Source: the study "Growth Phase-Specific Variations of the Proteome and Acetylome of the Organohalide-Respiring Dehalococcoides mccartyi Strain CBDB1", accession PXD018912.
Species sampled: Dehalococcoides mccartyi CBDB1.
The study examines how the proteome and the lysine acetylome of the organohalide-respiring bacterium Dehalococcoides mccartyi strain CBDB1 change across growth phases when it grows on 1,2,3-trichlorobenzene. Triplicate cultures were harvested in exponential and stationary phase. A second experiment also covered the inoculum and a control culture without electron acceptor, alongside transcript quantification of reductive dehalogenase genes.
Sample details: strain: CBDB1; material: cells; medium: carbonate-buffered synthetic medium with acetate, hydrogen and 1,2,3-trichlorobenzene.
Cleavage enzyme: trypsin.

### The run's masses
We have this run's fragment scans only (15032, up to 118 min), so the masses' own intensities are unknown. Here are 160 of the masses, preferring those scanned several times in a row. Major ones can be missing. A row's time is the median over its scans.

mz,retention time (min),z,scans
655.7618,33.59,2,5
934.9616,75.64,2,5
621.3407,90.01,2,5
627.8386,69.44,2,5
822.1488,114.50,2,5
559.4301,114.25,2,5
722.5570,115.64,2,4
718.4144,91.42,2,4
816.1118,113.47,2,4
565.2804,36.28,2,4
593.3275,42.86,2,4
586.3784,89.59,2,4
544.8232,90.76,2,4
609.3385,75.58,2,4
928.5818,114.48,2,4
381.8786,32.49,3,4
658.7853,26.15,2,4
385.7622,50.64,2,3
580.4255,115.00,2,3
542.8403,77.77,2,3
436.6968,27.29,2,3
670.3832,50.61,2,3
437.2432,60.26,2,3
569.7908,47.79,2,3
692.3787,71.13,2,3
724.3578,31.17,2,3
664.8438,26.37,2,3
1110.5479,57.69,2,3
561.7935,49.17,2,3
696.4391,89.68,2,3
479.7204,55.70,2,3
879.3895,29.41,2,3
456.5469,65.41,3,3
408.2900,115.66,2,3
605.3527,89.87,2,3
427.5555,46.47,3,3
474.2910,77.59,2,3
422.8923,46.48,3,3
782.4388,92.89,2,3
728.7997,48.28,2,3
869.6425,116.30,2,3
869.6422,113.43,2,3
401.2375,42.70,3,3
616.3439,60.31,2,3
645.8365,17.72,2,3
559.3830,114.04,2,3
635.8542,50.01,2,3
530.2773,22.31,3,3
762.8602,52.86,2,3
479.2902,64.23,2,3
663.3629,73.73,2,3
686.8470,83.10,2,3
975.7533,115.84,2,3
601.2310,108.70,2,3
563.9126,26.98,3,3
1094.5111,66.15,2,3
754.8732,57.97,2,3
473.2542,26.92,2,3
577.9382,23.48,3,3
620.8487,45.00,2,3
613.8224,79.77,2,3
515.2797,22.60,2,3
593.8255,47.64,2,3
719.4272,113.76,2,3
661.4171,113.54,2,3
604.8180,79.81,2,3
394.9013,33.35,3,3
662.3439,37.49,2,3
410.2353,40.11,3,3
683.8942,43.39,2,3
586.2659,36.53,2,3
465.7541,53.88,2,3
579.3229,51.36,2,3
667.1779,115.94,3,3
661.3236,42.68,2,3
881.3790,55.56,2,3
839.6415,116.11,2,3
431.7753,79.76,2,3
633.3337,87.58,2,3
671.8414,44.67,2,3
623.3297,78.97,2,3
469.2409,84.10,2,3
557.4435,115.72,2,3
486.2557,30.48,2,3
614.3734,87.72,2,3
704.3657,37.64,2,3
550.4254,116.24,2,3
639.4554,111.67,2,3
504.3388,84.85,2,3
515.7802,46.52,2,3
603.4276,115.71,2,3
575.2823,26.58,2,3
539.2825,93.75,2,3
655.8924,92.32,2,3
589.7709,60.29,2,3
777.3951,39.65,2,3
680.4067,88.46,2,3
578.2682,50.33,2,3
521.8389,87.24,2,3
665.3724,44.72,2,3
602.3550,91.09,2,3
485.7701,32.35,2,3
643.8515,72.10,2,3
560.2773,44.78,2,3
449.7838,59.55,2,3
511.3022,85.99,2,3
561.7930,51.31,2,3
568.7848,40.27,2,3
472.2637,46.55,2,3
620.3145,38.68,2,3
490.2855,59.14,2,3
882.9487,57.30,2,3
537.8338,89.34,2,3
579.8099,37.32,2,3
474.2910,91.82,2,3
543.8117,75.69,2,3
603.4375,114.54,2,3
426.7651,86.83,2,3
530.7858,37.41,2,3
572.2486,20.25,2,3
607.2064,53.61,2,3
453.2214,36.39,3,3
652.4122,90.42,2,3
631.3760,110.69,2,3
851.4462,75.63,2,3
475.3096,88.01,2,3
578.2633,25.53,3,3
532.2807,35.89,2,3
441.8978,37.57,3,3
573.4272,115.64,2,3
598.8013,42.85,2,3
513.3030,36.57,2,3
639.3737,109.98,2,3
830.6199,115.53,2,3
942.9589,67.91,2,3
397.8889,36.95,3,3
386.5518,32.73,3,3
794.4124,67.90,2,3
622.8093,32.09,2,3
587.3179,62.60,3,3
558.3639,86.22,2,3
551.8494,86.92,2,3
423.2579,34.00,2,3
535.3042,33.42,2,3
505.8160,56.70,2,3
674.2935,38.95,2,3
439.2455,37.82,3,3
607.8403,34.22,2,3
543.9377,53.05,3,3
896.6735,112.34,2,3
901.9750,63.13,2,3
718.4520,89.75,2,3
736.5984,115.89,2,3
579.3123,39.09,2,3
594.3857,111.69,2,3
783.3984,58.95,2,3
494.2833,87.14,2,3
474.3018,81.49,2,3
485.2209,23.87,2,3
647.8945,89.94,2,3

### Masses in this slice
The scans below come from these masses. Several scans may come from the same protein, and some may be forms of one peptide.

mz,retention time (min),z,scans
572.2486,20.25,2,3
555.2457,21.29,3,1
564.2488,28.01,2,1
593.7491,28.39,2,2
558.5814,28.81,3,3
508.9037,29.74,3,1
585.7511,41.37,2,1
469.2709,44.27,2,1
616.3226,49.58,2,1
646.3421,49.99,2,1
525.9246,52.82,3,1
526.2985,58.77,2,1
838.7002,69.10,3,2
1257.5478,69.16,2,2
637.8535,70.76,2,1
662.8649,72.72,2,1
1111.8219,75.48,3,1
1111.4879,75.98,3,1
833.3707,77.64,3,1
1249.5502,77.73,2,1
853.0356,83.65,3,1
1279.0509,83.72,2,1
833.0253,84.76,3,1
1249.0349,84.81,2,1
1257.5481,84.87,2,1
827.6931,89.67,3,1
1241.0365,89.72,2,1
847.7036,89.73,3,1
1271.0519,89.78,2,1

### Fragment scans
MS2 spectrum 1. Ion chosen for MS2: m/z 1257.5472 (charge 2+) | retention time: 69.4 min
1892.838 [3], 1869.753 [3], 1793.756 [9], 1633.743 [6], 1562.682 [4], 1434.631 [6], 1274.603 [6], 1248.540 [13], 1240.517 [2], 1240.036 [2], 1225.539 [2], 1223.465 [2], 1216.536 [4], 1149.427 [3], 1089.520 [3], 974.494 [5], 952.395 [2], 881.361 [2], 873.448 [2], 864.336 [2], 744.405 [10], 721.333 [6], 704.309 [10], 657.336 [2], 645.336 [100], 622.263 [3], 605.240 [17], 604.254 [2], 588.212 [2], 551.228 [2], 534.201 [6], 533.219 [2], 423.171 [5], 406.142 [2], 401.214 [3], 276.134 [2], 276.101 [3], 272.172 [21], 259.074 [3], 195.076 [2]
Interpretation: QM(+15.99)FQAVC(+57.02)AQC(+57.02)GQDTEVPFEPR
Estimated probability: 99%
Lower-ranked matches: none found
Protein: Zinc-binding protein (cbdbB26, A0A916KMY3)
Labelled peaks: 259.074: b2-NH3, 272.172: y2, 276.101: b2, 276.134: int FQ, 401.214: y3, 406.142: b3-NH3, 423.171: b3, 533.219: b4-H2O, 534.201: b4-NH3, 551.228: b4, 604.254: b5-H2O, 605.240: b5-NH3, 622.263: b5, 645.336: y5, 657.336: b6-CH4SO, 704.309: b6-NH3, 721.333: b6, 744.405: y6, 864.336: b7-NH3, 873.448: y7, 881.361: b7, 952.395: b8, 974.494: y8, 1089.520: y9, 1223.465: b10-NH3, 1248.540: precursor-H2O^2, 1274.603: y11, 1434.631: y12, 1562.682: y13, 1633.743: y14, 1793.756: y15, 1869.753: b16, 1892.838: y16

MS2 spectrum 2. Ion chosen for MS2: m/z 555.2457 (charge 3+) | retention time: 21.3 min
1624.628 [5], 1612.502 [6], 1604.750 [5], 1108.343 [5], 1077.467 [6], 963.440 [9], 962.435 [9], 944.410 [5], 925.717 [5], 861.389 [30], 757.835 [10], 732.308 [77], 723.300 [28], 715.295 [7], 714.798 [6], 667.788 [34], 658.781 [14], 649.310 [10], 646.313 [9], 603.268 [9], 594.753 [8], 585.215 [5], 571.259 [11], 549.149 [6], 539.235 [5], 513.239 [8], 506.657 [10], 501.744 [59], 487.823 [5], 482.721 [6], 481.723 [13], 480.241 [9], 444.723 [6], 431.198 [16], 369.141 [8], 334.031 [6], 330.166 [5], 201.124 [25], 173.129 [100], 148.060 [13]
Interpretation: SLEEQDTPDC(+57.02)REGK
Estimated probability: 99%
Lower-ranked matches: none found
Protein: Radical SAM domain protein (cbdbA1727, A0A916KP10)
Labelled peaks: 173.129: a2, 201.124: b2, 330.166: b3, 431.198: y7^2, 481.723: y8^2, 539.235: y9^2, 594.753: y10-NH3^2, 603.268: y10^2, 649.310: y5, 658.781: y11-H2O^2, 667.788: y11^2, 723.300: y12-H2O^2, 732.308: y12^2, 861.389: y7, 962.435: y8, 963.440: y8 iso1, 1077.467: y9

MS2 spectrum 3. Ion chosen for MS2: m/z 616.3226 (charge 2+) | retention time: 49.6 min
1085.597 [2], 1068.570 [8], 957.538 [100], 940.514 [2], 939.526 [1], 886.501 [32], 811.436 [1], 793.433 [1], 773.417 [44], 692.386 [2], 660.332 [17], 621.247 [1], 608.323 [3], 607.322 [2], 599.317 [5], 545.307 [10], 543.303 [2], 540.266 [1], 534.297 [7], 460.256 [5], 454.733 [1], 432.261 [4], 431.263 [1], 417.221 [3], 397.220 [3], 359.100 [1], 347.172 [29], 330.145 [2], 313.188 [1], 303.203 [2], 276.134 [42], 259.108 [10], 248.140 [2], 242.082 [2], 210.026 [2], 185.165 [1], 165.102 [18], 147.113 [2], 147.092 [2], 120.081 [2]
Interpretation: (-17.03)-QVIDTFKGQGR
Estimated probability: 65%
Lower-ranked matches: none found
Protein: Phosphomethylpyrimidine synthase (thiC, Q3ZXE1), if the peptide is right
Labelled peaks: 120.081: immonium F, 397.220: y7^2, 417.221: y4, 454.733: y8^2, 540.266: b5, 607.322: precursor-H2O^2, 692.386: y6, 793.433: y7
Likely co-fragmented peptide: FQAILDNQGVK, 2+, precursor 616.84. Ions: 147.113: y1, 276.134: b2, 303.203: y3, 347.172: b3, 431.263: y4, 460.256: b4, 545.307: y5, 660.332: y6, 773.417: y7, 886.501: y8, 957.538: y9, 1085.597: y10

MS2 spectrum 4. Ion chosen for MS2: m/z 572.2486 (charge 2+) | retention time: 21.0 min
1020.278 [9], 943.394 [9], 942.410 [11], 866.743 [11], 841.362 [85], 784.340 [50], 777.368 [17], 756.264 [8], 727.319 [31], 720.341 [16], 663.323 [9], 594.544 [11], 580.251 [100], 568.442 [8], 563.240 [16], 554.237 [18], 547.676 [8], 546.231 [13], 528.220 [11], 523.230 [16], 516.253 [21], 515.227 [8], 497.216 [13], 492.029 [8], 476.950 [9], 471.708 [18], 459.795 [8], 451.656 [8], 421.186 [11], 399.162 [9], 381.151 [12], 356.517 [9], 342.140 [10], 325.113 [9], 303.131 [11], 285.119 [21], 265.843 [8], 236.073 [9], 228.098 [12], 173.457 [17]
Interpretation: GGSTGGFGGGM(+15.99)SR
Estimated probability: 99%
Lower-ranked matches: none found
Protein: Zinc-binding protein (cbdbB26, A0A916KMY3)
Labelled peaks: 285.119: b4-H2O, 303.131: b4, 342.140: b5-H2O, 399.162: b6-H2O, 421.186: y9^2, 471.708: y10^2, 515.227: y11^2, 516.253: y6-CH4SO, 523.230: y5, 546.231: b7-H2O, 563.240: precursor-H2O^2, 580.251: y6, 663.323: y7-CH4SO, 720.341: y8-CH4SO, 727.319: y7, 777.368: y9-CH4SO, 784.340: y8, 841.362: y9, 942.410: y10

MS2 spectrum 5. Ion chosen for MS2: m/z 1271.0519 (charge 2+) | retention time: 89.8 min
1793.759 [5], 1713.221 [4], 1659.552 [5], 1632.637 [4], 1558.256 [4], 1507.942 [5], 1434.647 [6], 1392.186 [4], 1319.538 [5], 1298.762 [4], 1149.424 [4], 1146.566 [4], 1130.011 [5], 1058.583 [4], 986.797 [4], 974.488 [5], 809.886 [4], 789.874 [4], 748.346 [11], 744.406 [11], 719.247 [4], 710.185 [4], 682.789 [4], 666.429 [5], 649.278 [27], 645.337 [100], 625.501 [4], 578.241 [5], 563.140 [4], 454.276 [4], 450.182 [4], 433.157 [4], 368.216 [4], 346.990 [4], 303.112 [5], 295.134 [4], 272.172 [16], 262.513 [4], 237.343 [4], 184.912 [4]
Against scan 1, this peptide measures about 27.01 Da heavier. Shared peaks include that scan's y2, y5, y6, y8, y12 and y15. Moved by the same mass: scan 1's b2 to 303.112, b3 to 450.182, b4 to 578.241, b5 to 649.278, b6 to 748.346.
Interpretation: (+43.01)-QMFQAVC(+57.02)AQC(+57.02)GQDTEVPFEPR
Estimated probability: 90%
Lower-ranked matches: none found
Protein: Zinc-binding protein (cbdbB26, A0A916KMY3)
Labelled peaks: 272.172: y2, 303.112: b2, 433.157: b3-NH3, 450.182: b3, 578.241: b4, 645.337: y5, 649.278: b5, 744.406: y6, 748.346: b6, 974.488: y8, 1434.647: y12, 1793.759: y15

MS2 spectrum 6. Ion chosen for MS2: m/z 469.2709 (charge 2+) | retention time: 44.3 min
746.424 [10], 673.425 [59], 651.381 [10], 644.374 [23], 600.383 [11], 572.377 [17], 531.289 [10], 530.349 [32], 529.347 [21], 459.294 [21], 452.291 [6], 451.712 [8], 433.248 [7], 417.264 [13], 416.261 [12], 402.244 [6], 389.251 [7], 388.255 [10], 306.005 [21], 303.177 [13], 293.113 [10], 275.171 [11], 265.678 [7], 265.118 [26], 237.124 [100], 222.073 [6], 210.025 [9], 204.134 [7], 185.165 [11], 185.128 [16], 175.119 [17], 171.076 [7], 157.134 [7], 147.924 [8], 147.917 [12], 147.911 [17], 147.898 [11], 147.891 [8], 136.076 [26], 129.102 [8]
Interpretation: TYTIALAGK
Estimated probability: 99%
Lower-ranked matches: none found
Protein: Carbon monoxide dehydrogenase nickel-insertion accessory protein (acsF, A0A916KM99)
Labelled peaks: 129.102: y1-H2O, 136.076: immonium Y, 157.134: int IA-CO, 185.128: int IA, 204.134: y2, 237.124: a2, 265.118: b2, 275.171: y3, 388.255: y4, 459.294: y5, 572.377: y6, 673.425: y7

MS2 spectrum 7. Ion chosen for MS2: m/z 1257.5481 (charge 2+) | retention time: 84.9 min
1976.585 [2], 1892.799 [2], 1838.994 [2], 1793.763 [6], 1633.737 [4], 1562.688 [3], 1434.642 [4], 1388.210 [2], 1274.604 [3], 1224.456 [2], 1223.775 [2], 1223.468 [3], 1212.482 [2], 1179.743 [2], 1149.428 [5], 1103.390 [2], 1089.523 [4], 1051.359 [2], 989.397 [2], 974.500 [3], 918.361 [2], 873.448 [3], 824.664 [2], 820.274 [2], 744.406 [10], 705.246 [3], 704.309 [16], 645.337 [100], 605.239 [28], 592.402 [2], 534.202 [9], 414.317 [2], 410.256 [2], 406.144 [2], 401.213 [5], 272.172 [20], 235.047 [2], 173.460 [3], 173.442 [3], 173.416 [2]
The same precursor as scan 1, but 15 min later. Recurring here: scan 1's y7, y8, y9, y11, y12, y13, y14 and y15.
Interpretation: QM(+15.99)FQAVC(+57.02)AQC(+57.02)GQDTEVPFEPR
Estimated probability: 99%
Lower-ranked matches: none found
Protein: Zinc-binding protein (cbdbB26, A0A916KMY3)
Labelled peaks: 272.172: y2, 401.213: y3, 406.144: b3-NH3, 534.202: b4-NH3, 605.239: b5-NH3, 645.337: y5, 704.309: b6-NH3, 744.406: y6, 873.448: y7, 974.500: y8, 1089.523: y9, 1223.468: b10-NH3, 1274.604: y11, 1434.642: y12, 1562.688: y13, 1633.737: y14, 1793.763: y15

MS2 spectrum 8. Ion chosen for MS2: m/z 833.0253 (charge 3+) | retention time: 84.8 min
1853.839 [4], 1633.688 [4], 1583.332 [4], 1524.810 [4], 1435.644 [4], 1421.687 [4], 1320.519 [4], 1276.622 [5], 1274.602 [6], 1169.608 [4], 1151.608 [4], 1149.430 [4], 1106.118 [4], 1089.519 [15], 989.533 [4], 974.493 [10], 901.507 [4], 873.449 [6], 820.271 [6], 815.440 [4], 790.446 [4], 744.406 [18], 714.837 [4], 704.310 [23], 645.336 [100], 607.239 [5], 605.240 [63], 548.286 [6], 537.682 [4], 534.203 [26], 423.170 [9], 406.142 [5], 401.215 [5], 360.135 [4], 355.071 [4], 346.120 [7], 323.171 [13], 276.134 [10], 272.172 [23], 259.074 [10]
Relative to scan 1, this peptide measures about 17.03 Da lighter. Recurring here: scan 1's y2, y3, y5, y6, y7, y8, y9 and y11. Moved by the same mass: that scan's b2 to 259.074, b3 to 406.142, b4 to 534.203, b5 to 605.240, b6 to 704.310.
Interpretation: (-17.03)-QM(+15.99)FQAVC(+57.02)AQC(+57.02)GQDTEVPFEPR
Estimated probability: 99%
Lower-ranked matches: none found
Protein: Zinc-binding protein (cbdbB26, A0A916KMY3)
Labelled peaks: 259.074: b2, 272.172: y2, 276.134: int FQ, 323.171: y5^2, 346.120: int QC(+57.02)G, 360.135: int C(+57.02)AQ, 401.215: y3, 406.142: b3, 423.170: int M(+15.99)FQ, 534.203: b4, 548.286: y4, 605.240: b5, 645.336: y5, 704.310: b6, 744.406: y6, 873.449: y7, 974.493: y8, 1089.519: y9, 1274.602: y11

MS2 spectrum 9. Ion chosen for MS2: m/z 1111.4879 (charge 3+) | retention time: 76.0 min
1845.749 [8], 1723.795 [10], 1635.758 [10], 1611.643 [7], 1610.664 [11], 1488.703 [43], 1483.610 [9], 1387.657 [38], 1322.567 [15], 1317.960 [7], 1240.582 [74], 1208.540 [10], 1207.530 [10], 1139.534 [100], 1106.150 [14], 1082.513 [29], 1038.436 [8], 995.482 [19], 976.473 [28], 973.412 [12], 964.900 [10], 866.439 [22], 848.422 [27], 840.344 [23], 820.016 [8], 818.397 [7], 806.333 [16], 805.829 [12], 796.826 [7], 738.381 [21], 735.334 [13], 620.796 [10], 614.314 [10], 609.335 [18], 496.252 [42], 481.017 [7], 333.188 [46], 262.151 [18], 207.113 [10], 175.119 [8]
Interpretation: AYQDKEIQC(+57.02)ADC(+57.02)GASFTFTGSEQELYASR
Estimated probability: 99%
Lower-ranked matches: none found
Protein: Zinc-binding protein (cbdbB26, A0A916KMY3)
Labelled peaks: 175.119: y1, 207.113: a2, 262.151: y2, 333.188: y3, 496.252: y4, 609.335: y5, 620.796: y11^2, 735.334: b6, 738.381: y6, 796.826: b14-H2O^2, 805.829: b14^2, 806.333: b14^2 iso1, 818.397: y14^2, 840.344: b15-H2O^2, 848.422: b7, 866.439: y7, 964.900: b17-NH3^2, 973.412: b17^2, 976.473: b8, 995.482: y8, 1038.436: b18-NH3^2, 1082.513: y9, 1139.534: y10, 1207.530: b10, 1208.540: b10 iso1, 1240.582: y11, 1322.567: b11, 1387.657: y12, 1488.703: y13, 1610.664: b14, 1635.758: y14

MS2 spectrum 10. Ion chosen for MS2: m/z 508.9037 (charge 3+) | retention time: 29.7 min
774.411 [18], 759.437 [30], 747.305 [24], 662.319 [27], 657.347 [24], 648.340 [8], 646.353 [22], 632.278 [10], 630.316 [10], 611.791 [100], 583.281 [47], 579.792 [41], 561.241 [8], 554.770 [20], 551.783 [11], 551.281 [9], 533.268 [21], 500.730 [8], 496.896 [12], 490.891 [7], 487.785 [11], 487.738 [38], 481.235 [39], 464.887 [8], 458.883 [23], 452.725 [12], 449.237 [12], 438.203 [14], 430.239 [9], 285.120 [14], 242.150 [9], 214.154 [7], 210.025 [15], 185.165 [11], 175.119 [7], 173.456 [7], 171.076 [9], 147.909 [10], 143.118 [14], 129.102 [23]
Interpretation: GGSTGGFGGGM(+15.99)SRGPAR
Estimated probability: 90%
Lower-ranked matches: none found
Protein: Zinc-binding protein (cbdbB26, A0A916KMY3)
Labelled peaks: 175.119: y1, 285.120: b4-H2O, 449.237: y10-CH4SO^2, 452.725: y9^2, 481.235: y10^2, 551.281: y12-CH4SO^2, 551.783: y12-CH4SO^2 iso1, 554.770: y11^2, 579.792: y13-CH4SO^2, 583.281: y12^2, 611.791: y13^2, 630.316: y14-CH4SO^2, 662.319: y14^2

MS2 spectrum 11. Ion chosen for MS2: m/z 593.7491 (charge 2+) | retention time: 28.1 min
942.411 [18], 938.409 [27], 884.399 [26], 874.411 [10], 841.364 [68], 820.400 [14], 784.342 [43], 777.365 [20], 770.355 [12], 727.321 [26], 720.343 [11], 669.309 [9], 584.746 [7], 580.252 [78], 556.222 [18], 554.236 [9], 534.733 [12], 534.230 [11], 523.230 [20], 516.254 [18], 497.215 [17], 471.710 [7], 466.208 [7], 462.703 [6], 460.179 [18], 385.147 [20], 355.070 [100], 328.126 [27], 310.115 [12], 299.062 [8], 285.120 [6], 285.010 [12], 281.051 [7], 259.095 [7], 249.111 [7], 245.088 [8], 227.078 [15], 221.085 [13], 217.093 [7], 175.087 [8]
Compared with scan 4, this peptide measures about 43.00 Da heavier. The peaks in common include that scan's y5, y6, y7, y8, y9, y10 and y10^2.
Interpretation: (+43.01)-GGSTGGFGGGM(+15.99)SR
Estimated probability: 85%
Lower-ranked matches: none found
Protein: Zinc-binding protein (cbdbB26, A0A916KMY3)
Labelled peaks: 217.093: a3, 227.078: b3-H2O, 245.088: b3, 328.126: b4-H2O, 385.147: b5-H2O, 460.179: b6, 462.703: y10-H2O^2, 466.208: y4, 471.710: y10^2, 516.254: y6-CH4SO, 523.230: y5, 534.733: y12-H2O^2, 580.252: y6, 584.746: precursor-H2O^2, 720.343: y8-CH4SO, 727.321: y7, 777.365: y9-CH4SO, 784.342: y8, 841.364: y9, 942.411: y10

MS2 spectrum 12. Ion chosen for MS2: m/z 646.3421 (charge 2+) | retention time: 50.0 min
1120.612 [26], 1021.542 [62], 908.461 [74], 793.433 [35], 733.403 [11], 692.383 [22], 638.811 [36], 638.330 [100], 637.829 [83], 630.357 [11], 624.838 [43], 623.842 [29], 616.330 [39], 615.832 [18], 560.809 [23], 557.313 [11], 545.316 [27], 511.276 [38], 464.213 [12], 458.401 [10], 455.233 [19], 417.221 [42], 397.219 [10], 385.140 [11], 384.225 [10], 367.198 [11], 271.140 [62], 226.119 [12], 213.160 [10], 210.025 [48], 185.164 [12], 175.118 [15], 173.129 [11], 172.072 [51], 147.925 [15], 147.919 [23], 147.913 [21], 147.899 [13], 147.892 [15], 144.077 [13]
Interpretation: (+43.01)-QVIDTFKGQGR
Estimated probability: 85%
Lower-ranked matches: none found
Protein: Phosphomethylpyrimidine synthase (thiC, Q3ZXE1)
Labelled peaks: 144.077: a1, 172.072: b1, 175.118: y1, 185.164: int VI-CO, 213.160: int VI, 271.140: b2, 367.198: b3-NH3, 384.225: b3, 397.219: y7^2, 417.221: y4, 511.276: y9^2, 545.316: y5, 560.809: y10^2, 637.829: precursor-NH3^2, 638.330: precursor-NH3^2 iso1, 692.383: y6, 793.433: y7, 908.461: y8, 1021.542: y9, 1120.612: y10

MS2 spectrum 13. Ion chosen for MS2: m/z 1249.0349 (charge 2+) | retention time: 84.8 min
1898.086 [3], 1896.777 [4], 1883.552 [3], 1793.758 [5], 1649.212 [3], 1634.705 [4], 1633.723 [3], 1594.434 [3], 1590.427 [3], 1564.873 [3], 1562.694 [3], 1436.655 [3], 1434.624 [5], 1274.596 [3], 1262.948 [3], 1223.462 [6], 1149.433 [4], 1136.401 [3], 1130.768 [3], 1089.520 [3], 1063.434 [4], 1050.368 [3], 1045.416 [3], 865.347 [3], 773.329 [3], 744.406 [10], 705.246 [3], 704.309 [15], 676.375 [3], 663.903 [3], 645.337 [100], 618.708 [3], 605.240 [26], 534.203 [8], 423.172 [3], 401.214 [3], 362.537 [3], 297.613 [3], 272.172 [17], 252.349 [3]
Same neutral mass as scan 8, at another charge and at about the same time. Recurring here: that scan's b5, b6, y2, y3, y5, y6, y9 and y11.
Interpretation: (-17.03)-QM(+15.99)FQAVC(+57.02)AQC(+57.02)GQDTEVPFEPR
Estimated probability: 99%
Lower-ranked matches: none found
Protein: Zinc-binding protein (cbdbB26, A0A916KMY3)
Labelled peaks: 272.172: y2, 401.214: y3, 423.172: int M(+15.99)FQ, 534.203: b4, 605.240: b5, 645.337: y5, 704.309: b6, 744.406: y6, 773.329: y13-NH3^2, 1045.416: b9-H2O, 1063.434: b9, 1089.520: y9, 1223.462: b10, 1274.596: y11, 1434.624: y12, 1562.694: y13, 1633.723: y14, 1793.758: y15

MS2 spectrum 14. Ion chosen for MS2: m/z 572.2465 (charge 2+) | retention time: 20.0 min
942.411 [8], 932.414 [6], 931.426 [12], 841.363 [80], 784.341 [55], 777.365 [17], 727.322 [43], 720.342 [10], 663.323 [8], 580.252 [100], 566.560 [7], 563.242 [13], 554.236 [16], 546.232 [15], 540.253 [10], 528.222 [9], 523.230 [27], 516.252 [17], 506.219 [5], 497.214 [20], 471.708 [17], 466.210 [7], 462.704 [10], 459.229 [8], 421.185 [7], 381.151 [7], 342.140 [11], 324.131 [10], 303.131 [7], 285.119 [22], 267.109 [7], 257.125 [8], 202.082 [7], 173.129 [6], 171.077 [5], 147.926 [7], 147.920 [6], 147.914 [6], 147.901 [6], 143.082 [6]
The same precursor as scan 4. The peaks in common include scan 4's y5, y6, y7, y8, y9, y9^2, y10 and y10^2.
Interpretation: GGSTGGFGGGM(+15.99)SR
Estimated probability: 99%
Lower-ranked matches: none found
Protein: Zinc-binding protein (cbdbB26, A0A916KMY3)
Labelled peaks: 202.082: b3, 285.119: b4-H2O, 303.131: b4, 342.140: b5-H2O, 421.185: y9^2, 459.229: y5-CH4SO, 462.704: y10-H2O^2, 466.210: y4, 471.708: y10^2, 506.219: y11-H2O^2, 516.252: y6-CH4SO, 523.230: y5, 546.232: b7-H2O, 563.242: precursor-H2O^2, 580.252: y6, 663.323: y7-CH4SO, 720.342: y8-CH4SO, 727.322: y7, 777.365: y9-CH4SO, 784.341: y8, 841.363: y9, 942.411: y10

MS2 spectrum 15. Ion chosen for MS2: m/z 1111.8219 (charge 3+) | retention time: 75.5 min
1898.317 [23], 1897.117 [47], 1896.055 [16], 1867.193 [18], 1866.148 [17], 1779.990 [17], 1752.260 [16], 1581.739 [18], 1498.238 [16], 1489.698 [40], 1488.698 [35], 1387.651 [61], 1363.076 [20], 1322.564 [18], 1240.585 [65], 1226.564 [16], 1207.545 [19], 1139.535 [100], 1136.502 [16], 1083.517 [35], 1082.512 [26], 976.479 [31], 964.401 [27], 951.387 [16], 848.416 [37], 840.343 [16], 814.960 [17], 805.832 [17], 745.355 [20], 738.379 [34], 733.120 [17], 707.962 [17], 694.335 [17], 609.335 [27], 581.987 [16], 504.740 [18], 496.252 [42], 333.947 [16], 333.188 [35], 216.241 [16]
Interpretation: AYQDKEIQC(+57.02)ADC(+57.02)GASFTFTGSEQELYASR with an M+1 precursor
Estimated probability: 99%
Lower-ranked matches: none found
Protein: Zinc-binding protein (cbdbB26, A0A916KMY3)
Labelled peaks: 333.188: y3, 496.252: y4, 609.335: y5, 694.335: y12^2, 738.379: y6, 805.832: b14^2, 840.343: b15-H2O^2, 848.416: b7, 964.401: b17-H2O^2, 976.479: b8, 1082.512: y9, 1083.517: y9 iso1, 1136.502: b9, 1139.535: y10, 1207.545: b10, 1240.585: y11, 1322.564: b11, 1387.651: y12, 1488.698: y13, 1489.698: y13 iso1

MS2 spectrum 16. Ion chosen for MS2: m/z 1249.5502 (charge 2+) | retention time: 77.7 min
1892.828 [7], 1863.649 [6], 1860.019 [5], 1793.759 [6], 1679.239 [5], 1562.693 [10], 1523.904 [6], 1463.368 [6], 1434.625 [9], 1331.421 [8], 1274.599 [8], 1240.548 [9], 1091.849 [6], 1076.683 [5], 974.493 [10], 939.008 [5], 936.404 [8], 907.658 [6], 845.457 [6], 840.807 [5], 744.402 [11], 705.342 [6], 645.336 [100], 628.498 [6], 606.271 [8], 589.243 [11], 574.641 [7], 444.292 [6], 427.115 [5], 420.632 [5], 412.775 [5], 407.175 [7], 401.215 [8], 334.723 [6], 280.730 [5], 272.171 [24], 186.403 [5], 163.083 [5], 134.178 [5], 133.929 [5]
Against scan 1, this peptide measures about 15.99 Da lighter. The peaks in common include that scan's y5, y6, y8, y11, y12, y13, y15 and y16. Moved by the same mass: scan 1's b3 to 407.175, b5 to 606.271, b6 to 705.342, b8 to 936.404.
Interpretation: QMFQAVC(+57.02)AQC(+57.02)GQDTEVPFEPR
Estimated probability: 99%
Lower-ranked matches: none found
Protein: Zinc-binding protein (cbdbB26, A0A916KMY3)
Labelled peaks: 272.171: y2, 401.215: y3, 407.175: b3, 589.243: b5-NH3, 606.271: b5, 645.336: y5, 705.342: b6, 744.402: y6, 936.404: b8, 974.493: y8, 1240.548: precursor-H2O^2, 1274.599: y11, 1434.625: y12, 1562.693: y13, 1793.759: y15, 1892.828: y16

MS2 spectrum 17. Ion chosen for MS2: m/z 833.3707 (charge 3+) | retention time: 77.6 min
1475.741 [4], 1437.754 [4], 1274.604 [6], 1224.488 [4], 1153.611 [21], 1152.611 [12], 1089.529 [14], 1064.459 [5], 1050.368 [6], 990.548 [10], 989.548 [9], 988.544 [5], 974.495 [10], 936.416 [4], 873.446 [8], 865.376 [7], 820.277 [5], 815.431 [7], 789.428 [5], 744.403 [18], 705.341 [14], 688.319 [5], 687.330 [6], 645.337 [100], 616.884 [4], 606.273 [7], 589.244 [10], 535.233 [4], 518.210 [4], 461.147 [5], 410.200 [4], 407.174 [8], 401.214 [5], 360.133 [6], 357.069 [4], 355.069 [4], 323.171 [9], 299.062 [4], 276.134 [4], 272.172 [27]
The same neutral mass as scan 16, at another charge and at about the same time. Shared peaks include scan 16's b6, b8, y2, y3, y5, y6, y8 and y11.
Interpretation: QMFQAVC(+57.02)AQC(+57.02)GQDTEVPFEPR
Estimated probability: 99%
Lower-ranked matches: none found
Protein: Zinc-binding protein (cbdbB26, A0A916KMY3)
Labelled peaks: 272.172: y2, 276.134: int FQ, 323.171: y5^2, 360.133: int C(+57.02)AQ, 401.214: y3, 407.174: b3, 461.147: int C(+57.02)GQD, 518.210: b4-NH3, 535.233: b4, 589.244: b5-NH3, 606.273: b5, 645.337: y5, 687.330: b6-H2O, 688.319: b6-NH3, 705.341: b6, 744.403: y6, 865.376: b7, 873.446: y7, 936.416: b8, 974.495: y8, 1064.459: b9, 1089.529: y9, 1224.488: b10, 1274.604: y11

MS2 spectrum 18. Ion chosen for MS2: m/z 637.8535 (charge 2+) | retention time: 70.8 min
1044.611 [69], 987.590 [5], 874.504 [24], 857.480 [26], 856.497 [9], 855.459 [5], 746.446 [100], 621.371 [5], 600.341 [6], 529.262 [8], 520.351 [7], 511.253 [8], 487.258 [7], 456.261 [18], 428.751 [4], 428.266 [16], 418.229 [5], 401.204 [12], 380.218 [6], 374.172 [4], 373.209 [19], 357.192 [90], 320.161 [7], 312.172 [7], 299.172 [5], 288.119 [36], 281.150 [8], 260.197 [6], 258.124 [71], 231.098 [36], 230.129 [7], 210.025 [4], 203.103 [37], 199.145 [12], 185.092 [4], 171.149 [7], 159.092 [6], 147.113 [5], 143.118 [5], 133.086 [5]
Interpretation: TEGLQPEFILK
Estimated probability: 99%
Lower-ranked matches: none found
Protein: Phosphomethylpyrimidine synthase (thiC, Q3ZXE1)
Labelled peaks: 147.113: y1, 203.103: a2, 231.098: b2, 260.197: y2, 288.119: b3, 299.172: int GLQ, 373.209: a4, 374.172: int PEF, 401.204: b4, 428.751: y7-H2O^2, 487.258: int PEFI, 511.253: b5-H2O, 520.351: y4, 529.262: b5, 600.341: int PEFIL, 746.446: y6, 856.497: y7-H2O, 857.480: y7-NH3, 874.504: y7, 987.590: y8, 1044.611: y9

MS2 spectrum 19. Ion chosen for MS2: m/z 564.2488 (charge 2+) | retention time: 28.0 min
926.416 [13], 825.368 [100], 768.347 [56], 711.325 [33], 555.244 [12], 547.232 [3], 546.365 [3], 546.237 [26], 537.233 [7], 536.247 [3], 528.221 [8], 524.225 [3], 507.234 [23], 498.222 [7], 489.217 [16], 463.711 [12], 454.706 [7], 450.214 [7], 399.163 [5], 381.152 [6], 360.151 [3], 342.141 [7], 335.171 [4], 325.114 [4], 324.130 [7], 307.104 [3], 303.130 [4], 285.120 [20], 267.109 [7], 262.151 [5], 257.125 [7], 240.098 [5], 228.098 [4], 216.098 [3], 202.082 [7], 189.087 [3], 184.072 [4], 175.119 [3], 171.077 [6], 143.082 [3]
Against scan 14, the neutral mass is about 16.00 Da lighter. The peaks in common include scan 14's b3 and b4. Shifted by that mass: scan 14's y4 to 450.214, y5 to 507.234, y7 to 711.325, y8 to 768.347, y9 to 825.368.
Interpretation: GGSTGGFGGGMSR
Estimated probability: 99%
Lower-ranked matches: none found
Protein: Zinc-binding protein (cbdbB26, A0A916KMY3)
Labelled peaks: 171.077: int ST-H2O, 175.119: y1, 184.072: b3-H2O, 189.087: int ST, 202.082: b3, 216.098: int TGG, 262.151: y2, 285.120: b4-H2O, 303.130: b4, 342.141: b5-H2O, 360.151: b5, 399.163: b6-H2O, 450.214: y4, 454.706: y10-H2O^2, 463.711: y10^2, 498.222: y11-H2O^2, 507.234: y5, 546.237: b7-H2O, 547.232: y6-NH3, 555.244: precursor-H2O^2, 711.325: y7, 768.347: y8, 825.368: y9, 926.416: y10

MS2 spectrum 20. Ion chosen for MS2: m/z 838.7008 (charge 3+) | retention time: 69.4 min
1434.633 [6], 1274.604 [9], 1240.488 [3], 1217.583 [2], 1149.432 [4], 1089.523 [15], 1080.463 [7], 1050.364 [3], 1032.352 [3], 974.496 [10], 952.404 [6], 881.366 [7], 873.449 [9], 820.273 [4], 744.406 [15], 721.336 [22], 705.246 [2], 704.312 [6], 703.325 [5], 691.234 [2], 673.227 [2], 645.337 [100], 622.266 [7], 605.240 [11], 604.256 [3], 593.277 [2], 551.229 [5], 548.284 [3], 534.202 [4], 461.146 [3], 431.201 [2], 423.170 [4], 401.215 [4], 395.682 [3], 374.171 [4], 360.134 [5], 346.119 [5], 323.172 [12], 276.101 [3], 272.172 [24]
The same neutral mass as scan 1, in a different charge state and at about the same time. The peaks in common include that scan's y3, y5, y6, y7, y8, y9, y11 and y12.
Interpretation: QM(+15.99)FQAVC(+57.02)AQC(+57.02)GQDTEVPFEPR
Estimated probability: 99%
Lower-ranked matches: none found
Protein: Zinc-binding protein (cbdbB26, A0A916KMY3)
Labelled peaks: 272.172: y2, 276.101: b2, 323.172: y5^2, 346.119: int QC(+57.02)G, 360.134: int C(+57.02)AQ, 374.171: int PFE, 401.215: y3, 423.170: b3, 461.146: int C(+57.02)GQD, 534.202: b4-NH3, 548.284: y4, 551.229: b4, 604.256: b5-H2O, 605.240: b5-NH3, 622.266: b5, 645.337: y5, 703.325: b6-H2O, 704.312: b6-NH3, 721.336: b6, 744.406: y6, 873.449: y7, 881.366: b7, 952.404: b8, 974.496: y8, 1080.463: b9, 1089.523: y9, 1217.583: y10, 1240.488: b10, 1274.604: y11, 1434.633: y12

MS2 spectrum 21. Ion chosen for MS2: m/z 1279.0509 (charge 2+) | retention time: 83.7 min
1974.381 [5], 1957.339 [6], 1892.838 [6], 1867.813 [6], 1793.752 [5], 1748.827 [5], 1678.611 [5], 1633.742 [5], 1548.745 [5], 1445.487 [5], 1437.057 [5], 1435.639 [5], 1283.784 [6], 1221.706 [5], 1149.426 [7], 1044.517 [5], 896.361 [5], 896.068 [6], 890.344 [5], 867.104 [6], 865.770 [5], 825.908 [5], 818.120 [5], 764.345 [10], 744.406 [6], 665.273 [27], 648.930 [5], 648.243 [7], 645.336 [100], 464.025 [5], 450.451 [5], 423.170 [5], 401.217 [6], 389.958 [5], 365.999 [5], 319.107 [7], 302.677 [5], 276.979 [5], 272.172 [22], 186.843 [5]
Interpretation: (+43.01)-QM(+15.99)FQAVC(+57.02)AQC(+57.02)GQDTEVPFEPR
Estimated probability: 40%
Lower-ranked matches: none found
Protein: Zinc-binding protein (cbdbB26, A0A916KMY3), if the peptide is right
Labelled peaks: 272.172: y2, 319.107: b2, 401.217: y3, 423.170: int M(+15.99)FQ, 645.336: y5, 648.243: b5-NH3, 665.273: b5, 744.406: y6, 764.345: b6, 1633.742: y14, 1793.752: y15, 1892.838: y16

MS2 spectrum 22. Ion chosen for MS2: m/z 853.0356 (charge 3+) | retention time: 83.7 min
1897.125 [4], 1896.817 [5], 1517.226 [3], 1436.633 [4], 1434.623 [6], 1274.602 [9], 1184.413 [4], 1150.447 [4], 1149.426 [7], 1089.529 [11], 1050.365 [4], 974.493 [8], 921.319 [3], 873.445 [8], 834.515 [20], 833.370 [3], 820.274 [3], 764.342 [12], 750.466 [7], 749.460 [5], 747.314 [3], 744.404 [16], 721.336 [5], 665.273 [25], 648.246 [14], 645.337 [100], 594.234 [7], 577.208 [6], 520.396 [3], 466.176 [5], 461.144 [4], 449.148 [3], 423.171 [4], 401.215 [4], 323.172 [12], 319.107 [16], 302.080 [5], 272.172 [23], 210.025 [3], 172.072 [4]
Compared with scan 5, the neutral mass is about 16.00 Da heavier. Recurring here: scan 5's y2, y5, y6, y8 and y12. Shifted by that mass: that scan's b2 to 319.107, b3 to 466.176, b4 to 594.234, b5 to 665.273, b6 to 764.342.
Interpretation: (+43.01)-QM(+15.99)FQAVC(+57.02)AQC(+57.02)GQDTEVPFEPR
Estimated probability: 85%
Lower-ranked matches: none found
Protein: Zinc-binding protein (cbdbB26, A0A916KMY3)
Labelled peaks: 172.072: b1, 272.172: y2, 302.080: b2-NH3, 319.107: b2, 323.172: y5^2, 401.215: y3, 423.171: int M(+15.99)FQ, 449.148: b3-NH3, 461.144: int C(+57.02)GQD, 466.176: b3, 577.208: b4-NH3, 594.234: b4, 645.337: y5, 648.246: b5-NH3, 665.273: b5, 744.404: y6, 747.314: b6-NH3, 764.342: b6, 873.445: y7, 974.493: y8, 1089.529: y9, 1274.602: y11, 1434.623: y12

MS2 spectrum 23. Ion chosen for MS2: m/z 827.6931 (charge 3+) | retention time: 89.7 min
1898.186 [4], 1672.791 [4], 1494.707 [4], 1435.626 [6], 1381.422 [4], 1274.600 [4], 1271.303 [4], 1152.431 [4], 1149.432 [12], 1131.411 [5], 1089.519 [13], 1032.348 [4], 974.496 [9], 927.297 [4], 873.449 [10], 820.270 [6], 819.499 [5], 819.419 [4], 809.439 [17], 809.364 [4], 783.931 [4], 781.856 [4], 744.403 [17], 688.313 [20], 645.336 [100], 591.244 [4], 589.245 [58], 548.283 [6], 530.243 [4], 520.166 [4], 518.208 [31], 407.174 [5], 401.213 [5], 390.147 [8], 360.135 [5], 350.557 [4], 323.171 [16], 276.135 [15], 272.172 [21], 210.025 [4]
Against scan 8, the neutral mass is about 16.00 Da lighter. Recurring here: that scan's y4, y5, y5^2, y6, y7, y8, y9 and y11. Moved by the same mass: scan 8's b3 to 390.147, b4 to 518.208, b5 to 589.245, b6 to 688.313.
Interpretation: (-17.03)-QMFQAVC(+57.02)AQC(+57.02)GQDTEVPFEPR
Estimated probability: 99%
Lower-ranked matches: none found
Protein: Zinc-binding protein (cbdbB26, A0A916KMY3)
Labelled peaks: 272.172: y2, 276.135: int FQ, 323.171: y5^2, 360.135: int C(+57.02)AQ, 390.147: b3, 401.213: y3, 407.174: int MFQ, 518.208: b4, 520.166: int C(+57.02)AQC(+57.02), 548.283: y4, 589.245: b5, 645.336: y5, 688.313: b6, 744.403: y6, 781.856: y13^2, 873.449: y7, 974.496: y8, 1089.519: y9, 1274.600: y11

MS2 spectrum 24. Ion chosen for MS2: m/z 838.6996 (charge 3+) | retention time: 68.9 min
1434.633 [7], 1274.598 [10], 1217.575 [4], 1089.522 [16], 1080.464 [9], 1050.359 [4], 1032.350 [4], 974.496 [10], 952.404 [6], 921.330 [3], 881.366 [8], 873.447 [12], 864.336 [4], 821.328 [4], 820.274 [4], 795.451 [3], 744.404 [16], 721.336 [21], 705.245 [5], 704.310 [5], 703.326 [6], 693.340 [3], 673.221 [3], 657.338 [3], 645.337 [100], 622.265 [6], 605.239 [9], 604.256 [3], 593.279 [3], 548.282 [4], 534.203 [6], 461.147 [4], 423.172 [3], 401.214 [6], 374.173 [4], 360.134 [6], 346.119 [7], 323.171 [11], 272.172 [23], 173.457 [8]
The same neutral mass as scan 1, at another charge. Shared peaks include that scan's y3, y5, y6, y7, y8, y9, y11 and y12.
Interpretation: QM(+15.99)FQAVC(+57.02)AQC(+57.02)GQDTEVPFEPR
Estimated probability: 99%
Lower-ranked matches: none found
Protein: Zinc-binding protein (cbdbB26, A0A916KMY3)
Labelled peaks: 272.172: y2, 323.171: y5^2, 346.119: int QC(+57.02)G, 360.134: int C(+57.02)AQ, 374.173: int PFE, 401.214: y3, 423.172: b3, 461.147: int C(+57.02)GQD, 534.203: b4-NH3, 548.282: y4, 604.256: b5-H2O, 605.239: b5-NH3, 622.265: b5, 645.337: y5, 657.338: b6-CH4SO, 693.340: a6, 703.326: b6-H2O, 704.310: b6-NH3, 721.336: b6, 744.404: y6, 864.336: b7-NH3, 873.447: y7, 881.366: b7, 952.404: b8, 974.496: y8, 1080.464: b9, 1089.522: y9, 1217.575: y10, 1274.598: y11, 1434.633: y12

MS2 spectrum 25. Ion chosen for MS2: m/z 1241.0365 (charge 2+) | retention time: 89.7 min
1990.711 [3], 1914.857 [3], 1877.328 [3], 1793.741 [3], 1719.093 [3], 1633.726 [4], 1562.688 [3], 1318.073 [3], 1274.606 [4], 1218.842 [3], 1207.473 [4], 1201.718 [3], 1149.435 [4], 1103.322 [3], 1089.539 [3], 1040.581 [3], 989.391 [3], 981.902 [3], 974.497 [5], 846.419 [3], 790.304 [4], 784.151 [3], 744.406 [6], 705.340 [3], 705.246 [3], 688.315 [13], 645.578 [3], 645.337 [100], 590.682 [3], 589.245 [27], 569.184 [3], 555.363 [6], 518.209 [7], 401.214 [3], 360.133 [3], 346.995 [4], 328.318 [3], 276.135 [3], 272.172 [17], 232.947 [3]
Same neutral mass as scan 23, in a different charge state and at about the same time. Recurring here: that scan's b5, b6, y2, y3, y5, y6, y8 and y11.
Interpretation: (-17.03)-QMFQAVC(+57.02)AQC(+57.02)GQDTEVPFEPR
Estimated probability: 99%
Lower-ranked matches: none found
Protein: Zinc-binding protein (cbdbB26, A0A916KMY3)
Labelled peaks: 272.172: y2, 276.135: int FQ, 360.133: int C(+57.02)AQ, 401.214: y3, 518.209: b4, 589.245: b5, 645.337: y5, 688.315: b6, 744.406: y6, 974.497: y8, 1207.473: b10, 1274.606: y11, 1562.688: y13, 1633.726: y14

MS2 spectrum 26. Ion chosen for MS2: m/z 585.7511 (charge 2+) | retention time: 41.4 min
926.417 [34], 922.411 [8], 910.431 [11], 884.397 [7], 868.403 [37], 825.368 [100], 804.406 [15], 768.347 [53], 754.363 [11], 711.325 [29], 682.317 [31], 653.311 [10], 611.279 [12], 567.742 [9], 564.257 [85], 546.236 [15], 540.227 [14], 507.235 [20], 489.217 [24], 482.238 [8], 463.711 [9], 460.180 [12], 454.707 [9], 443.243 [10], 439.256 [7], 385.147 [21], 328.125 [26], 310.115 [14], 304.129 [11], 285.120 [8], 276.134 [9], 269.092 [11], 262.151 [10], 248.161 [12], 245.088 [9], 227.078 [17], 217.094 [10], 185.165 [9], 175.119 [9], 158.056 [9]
Relative to scan 11, this peptide measures about 16.00 Da lighter. Recurring here: that scan's b3 and b6. Shifted by that mass: scan 11's y5 to 507.235, y6 to 564.257, y7 to 711.325, y8 to 768.347, y9 to 825.368.
Interpretation: (+43.01)-GGSTGGFGGGMSR
Estimated probability: 90%
Lower-ranked matches: none found
Protein: Zinc-binding protein (cbdbB26, A0A916KMY3)
Labelled peaks: 158.056: b2, 175.119: y1, 217.094: a3, 227.078: b3-H2O, 245.088: b3, 262.151: y2, 328.125: b4-H2O, 385.147: b5-H2O, 454.707: y10-H2O^2, 460.180: b6, 463.711: y10^2, 507.235: y5, 564.257: y6, 711.325: y7, 768.347: y8, 825.368: y9, 926.417: y10

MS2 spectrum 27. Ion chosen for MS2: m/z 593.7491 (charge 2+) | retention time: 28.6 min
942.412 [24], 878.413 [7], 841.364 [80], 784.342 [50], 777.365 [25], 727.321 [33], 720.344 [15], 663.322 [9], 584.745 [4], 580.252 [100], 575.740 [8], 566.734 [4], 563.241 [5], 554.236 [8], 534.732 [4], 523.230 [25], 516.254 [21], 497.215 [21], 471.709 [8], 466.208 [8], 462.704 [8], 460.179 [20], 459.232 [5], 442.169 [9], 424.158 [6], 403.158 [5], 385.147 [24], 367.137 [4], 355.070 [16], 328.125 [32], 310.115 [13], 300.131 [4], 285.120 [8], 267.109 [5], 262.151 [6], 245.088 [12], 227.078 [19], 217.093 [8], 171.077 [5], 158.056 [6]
The same precursor as scan 11. Recurring here: that scan's y4, y5, y6, y7, y8, y9, y10 and y10^2.
Interpretation: (+43.01)-GGSTGGFGGGM(+15.99)SR
Estimated probability: 90%
Lower-ranked matches: none found
Protein: Zinc-binding protein (cbdbB26, A0A916KMY3)
Labelled peaks: 158.056: b2, 217.093: a3, 227.078: b3-H2O, 245.088: b3, 262.151: y2, 328.125: b4-H2O, 385.147: b5-H2O, 403.158: b5, 442.169: b6-H2O, 459.232: y5-CH4SO, 460.179: b6, 462.704: y10-H2O^2, 466.208: y4, 471.709: y10^2, 516.254: y6-CH4SO, 523.230: y5, 534.732: y12-H2O^2, 580.252: y6, 584.745: precursor-H2O^2, 663.322: y7-CH4SO, 720.344: y8-CH4SO, 727.321: y7, 777.365: y9-CH4SO, 784.342: y8, 841.364: y9, 878.413: y10-CH4SO, 942.412: y10

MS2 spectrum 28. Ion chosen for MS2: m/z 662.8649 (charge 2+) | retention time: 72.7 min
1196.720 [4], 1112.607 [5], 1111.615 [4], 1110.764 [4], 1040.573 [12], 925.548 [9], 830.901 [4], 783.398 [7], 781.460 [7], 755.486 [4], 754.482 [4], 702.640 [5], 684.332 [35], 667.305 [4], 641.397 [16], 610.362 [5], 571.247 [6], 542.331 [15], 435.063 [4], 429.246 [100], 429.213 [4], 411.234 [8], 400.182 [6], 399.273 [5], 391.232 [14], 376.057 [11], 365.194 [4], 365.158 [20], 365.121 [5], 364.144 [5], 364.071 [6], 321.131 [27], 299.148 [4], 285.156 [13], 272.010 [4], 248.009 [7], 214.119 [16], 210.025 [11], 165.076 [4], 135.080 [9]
Interpretation: (+43.01)-GIADGNIVIPANK
Estimated probability: 90%
Lower-ranked matches: none found
Protein: Phosphomethylpyrimidine synthase (thiC, Q3ZXE1)
Labelled peaks: 214.119: b2, 285.156: b3, 400.182: b4, 411.234: y4-H2O, 429.246: y4, 542.331: y5, 571.247: b6, 641.397: y6, 667.305: b7-NH3, 684.332: b7, 754.482: y7, 783.398: b8, 925.548: y9, 1040.573: y10, 1111.615: y11

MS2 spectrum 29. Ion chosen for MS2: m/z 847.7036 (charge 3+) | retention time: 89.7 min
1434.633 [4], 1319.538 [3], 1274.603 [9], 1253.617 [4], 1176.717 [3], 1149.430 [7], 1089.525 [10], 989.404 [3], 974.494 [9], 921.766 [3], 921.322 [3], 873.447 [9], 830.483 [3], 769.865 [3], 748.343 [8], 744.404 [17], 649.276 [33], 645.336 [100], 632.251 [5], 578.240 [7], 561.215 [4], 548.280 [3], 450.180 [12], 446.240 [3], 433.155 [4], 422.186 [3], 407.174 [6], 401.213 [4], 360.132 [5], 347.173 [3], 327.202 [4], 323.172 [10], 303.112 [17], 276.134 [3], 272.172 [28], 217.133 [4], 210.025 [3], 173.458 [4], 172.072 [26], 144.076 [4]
The same neutral mass as scan 5, in a different charge state and at about the same time. The peaks in common include that scan's b4, b5, b6, y2, y5, y6, y8 and y12.
Interpretation: (+43.01)-QMFQAVC(+57.02)AQC(+57.02)GQDTEVPFEPR
Estimated probability: 90%
Lower-ranked matches: none found
Protein: Zinc-binding protein (cbdbB26, A0A916KMY3)
Labelled peaks: 144.076: a1, 172.072: b1, 272.172: y2, 276.134: int FQ, 303.112: b2, 323.172: y5^2, 347.173: int FQA, 360.132: int C(+57.02)AQ, 401.213: y3, 407.174: int MFQ, 422.186: a3, 433.155: b3-NH3, 446.240: int FQAV, 450.180: b3, 548.280: y4, 561.215: b4-NH3, 578.240: b4, 632.251: b5-NH3, 645.336: y5, 649.276: b5, 744.404: y6, 748.343: b6, 873.447: y7, 974.494: y8, 1089.525: y9, 1274.603: y11, 1434.633: y12

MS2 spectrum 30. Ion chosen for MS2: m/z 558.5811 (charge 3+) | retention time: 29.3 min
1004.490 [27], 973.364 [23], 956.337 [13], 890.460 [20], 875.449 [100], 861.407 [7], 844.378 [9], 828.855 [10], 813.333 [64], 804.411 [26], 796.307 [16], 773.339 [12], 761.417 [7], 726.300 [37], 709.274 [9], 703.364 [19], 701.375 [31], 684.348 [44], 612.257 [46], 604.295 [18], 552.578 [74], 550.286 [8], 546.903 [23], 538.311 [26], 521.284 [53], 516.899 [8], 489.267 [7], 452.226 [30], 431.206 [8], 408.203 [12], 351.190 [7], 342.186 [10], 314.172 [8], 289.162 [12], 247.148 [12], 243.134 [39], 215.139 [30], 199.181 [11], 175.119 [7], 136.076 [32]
Interpretation: QGRPVYC(+57.02)SNC(+57.02)YNR
Estimated probability: 99%
Lower-ranked matches: none found
Protein: Zinc-binding protein (cbdbB26, A0A916KMY3)
Labelled peaks: 136.076: immonium Y, 175.119: y1, 289.162: y2, 342.186: b3, 351.190: b6^2, 431.206: b7^2, 452.226: y3, 521.284: b5-NH3, 538.311: b5, 552.578: precursor-H2O^3, 612.257: y4, 684.348: b6-NH3, 701.375: b6, 709.274: y5-NH3, 726.300: y5, 773.339: y12^2, 796.307: y6-NH3, 813.333: y6, 844.378: b7-NH3, 861.407: b7, 956.337: y7-NH3, 973.364: y7

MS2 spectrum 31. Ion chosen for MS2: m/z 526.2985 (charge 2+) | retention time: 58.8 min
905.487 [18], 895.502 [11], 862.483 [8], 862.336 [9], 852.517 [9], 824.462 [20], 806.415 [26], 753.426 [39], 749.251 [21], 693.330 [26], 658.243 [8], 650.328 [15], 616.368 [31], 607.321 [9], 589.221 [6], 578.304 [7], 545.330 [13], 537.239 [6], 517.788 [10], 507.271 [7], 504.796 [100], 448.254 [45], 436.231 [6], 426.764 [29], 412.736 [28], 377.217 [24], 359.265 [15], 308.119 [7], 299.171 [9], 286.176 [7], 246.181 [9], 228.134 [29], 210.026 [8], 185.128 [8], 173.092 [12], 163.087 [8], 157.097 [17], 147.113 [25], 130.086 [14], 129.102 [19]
Interpretation: (+43.01)-IAAHAADIVK
Estimated probability: 85%
Lower-ranked matches: none found
Protein: Phosphomethylpyrimidine synthase (thiC, Q3ZXE1)
Labelled peaks: 129.102: a1, 130.086: y1-NH3, 147.113: y1, 157.097: b1, 228.134: b2, 246.181: y2, 299.171: b3, 359.265: y3, 377.217: y7^2, 412.736: y8^2, 436.231: b4, 448.254: y9^2, 507.271: b5, 517.788: precursor-NH3^2, 545.330: y5, 578.304: b6, 616.368: y6, 693.330: b7, 753.426: y7, 806.415: b8, 824.462: y8, 895.502: y9, 905.487: b9

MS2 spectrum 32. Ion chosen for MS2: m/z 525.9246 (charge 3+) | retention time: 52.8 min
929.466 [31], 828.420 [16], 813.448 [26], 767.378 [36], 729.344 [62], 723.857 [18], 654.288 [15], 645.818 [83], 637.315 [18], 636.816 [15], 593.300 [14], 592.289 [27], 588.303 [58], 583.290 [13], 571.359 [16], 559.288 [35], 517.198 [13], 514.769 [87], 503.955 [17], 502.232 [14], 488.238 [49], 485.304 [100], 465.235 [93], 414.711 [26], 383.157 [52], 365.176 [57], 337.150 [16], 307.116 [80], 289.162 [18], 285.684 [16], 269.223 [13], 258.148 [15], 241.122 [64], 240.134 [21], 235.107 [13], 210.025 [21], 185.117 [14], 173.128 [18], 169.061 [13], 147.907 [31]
Interpretation: EGVDFVTVHC(+57.02)GVTR
Estimated probability: 99%
Lower-ranked matches: none found
Protein: Phosphomethylpyrimidine synthase (thiC, Q3ZXE1)
Labelled peaks: 169.061: b2-H2O, 258.148: a3, 365.176: y6^2, 383.157: b4-H2O, 414.711: y7^2, 465.235: y8^2, 514.769: y9^2, 588.303: y10^2, 592.289: y5, 636.816: y11-H2O^2, 637.315: y11-H2O^2 iso1, 645.818: y11^2, 723.857: y13^2, 729.344: y6, 828.420: y7, 929.466: y8

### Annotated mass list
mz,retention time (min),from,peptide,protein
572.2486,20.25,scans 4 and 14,GGSTGGFGGGM(+15.99)SR,cbdbB26
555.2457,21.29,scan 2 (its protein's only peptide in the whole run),SLEEQDTPDC(+57.02)REGK,Radical SAM domain protein (A0A916KP10) (rests on one peptide)
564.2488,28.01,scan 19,GGSTGGFGGGMSR,cbdbB26
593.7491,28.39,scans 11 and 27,(+43.01)-GGSTGGFGGGM(+15.99)SR,cbdbB26
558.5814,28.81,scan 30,QGRPVYC(+57.02)SNC(+57.02)YNR,cbdbB26
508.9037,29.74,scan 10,GGSTGGFGGGM(+15.99)SRGPAR,cbdbB26
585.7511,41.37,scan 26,(+43.01)-GGSTGGFGGGMSR,cbdbB26
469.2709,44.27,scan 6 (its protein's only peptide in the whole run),TYTIALAGK,acsF (rests on one peptide)
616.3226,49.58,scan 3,(-17.03)-QVIDTFKGQGR (uncertain),"thiC, if the peptide is right"
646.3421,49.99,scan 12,(+43.01)-QVIDTFKGQGR,thiC
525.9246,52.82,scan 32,EGVDFVTVHC(+57.02)GVTR,thiC
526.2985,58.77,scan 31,(+43.01)-IAAHAADIVK,thiC
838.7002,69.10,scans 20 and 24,QM(+15.99)FQAVC(+57.02)AQC(+57.02)GQDTEVPFEPR,cbdbB26
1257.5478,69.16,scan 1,QM(+15.99)FQAVC(+57.02)AQC(+57.02)GQDTEVPFEPR,cbdbB26
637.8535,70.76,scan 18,TEGLQPEFILK,thiC
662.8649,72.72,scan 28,(+43.01)-GIADGNIVIPANK,thiC
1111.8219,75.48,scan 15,AYQDKEIQC(+57.02)ADC(+57.02)GASFTFTGSEQELYASR with an M+1 precursor,cbdbB26
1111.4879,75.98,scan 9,AYQDKEIQC(+57.02)ADC(+57.02)GASFTFTGSEQELYASR,cbdbB26
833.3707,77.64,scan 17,QMFQAVC(+57.02)AQC(+57.02)GQDTEVPFEPR,cbdbB26
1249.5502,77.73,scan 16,QMFQAVC(+57.02)AQC(+57.02)GQDTEVPFEPR,cbdbB26
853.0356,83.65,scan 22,(+43.01)-QM(+15.99)FQAVC(+57.02)AQC(+57.02)GQDTEVPFEPR,cbdbB26
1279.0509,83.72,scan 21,(+43.01)-QM(+15.99)FQAVC(+57.02)AQC(+57.02)GQDTEVPFEPR (only a guess),"cbdbB26, if the peptide is right"
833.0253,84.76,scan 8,(-17.03)-QM(+15.99)FQAVC(+57.02)AQC(+57.02)GQDTEVPFEPR,cbdbB26
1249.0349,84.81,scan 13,(-17.03)-QM(+15.99)FQAVC(+57.02)AQC(+57.02)GQDTEVPFEPR,cbdbB26
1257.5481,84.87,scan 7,QM(+15.99)FQAVC(+57.02)AQC(+57.02)GQDTEVPFEPR,cbdbB26
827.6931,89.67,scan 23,(-17.03)-QMFQAVC(+57.02)AQC(+57.02)GQDTEVPFEPR,cbdbB26
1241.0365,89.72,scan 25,(-17.03)-QMFQAVC(+57.02)AQC(+57.02)GQDTEVPFEPR,cbdbB26
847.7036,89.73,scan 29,(+43.01)-QMFQAVC(+57.02)AQC(+57.02)GQDTEVPFEPR,cbdbB26
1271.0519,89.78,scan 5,(+43.01)-QMFQAVC(+57.02)AQC(+57.02)GQDTEVPFEPR,cbdbB26

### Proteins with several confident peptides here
- Scans 1, 4, 5, 7, 8, 9, 10, 11, 13, 14, 15, 16, 17, 19, 20, 22, 23, 24, 25, 26, 27, 29 and 30: 5 peptides of Zinc-binding protein (cbdbB26, A0A916KMY3). These scans cover residues 2-30 and 51-101 of its 106 residues. Scan 21 may belong here too.
- Scans 12, 18, 28, 31 and 32: 5 peptides of Phosphomethylpyrimidine synthase (thiC, Q3ZXE1). These scans cover residues 22-45, 155-179 and 351-360 of its 431 residues. Scan 3 may belong here too.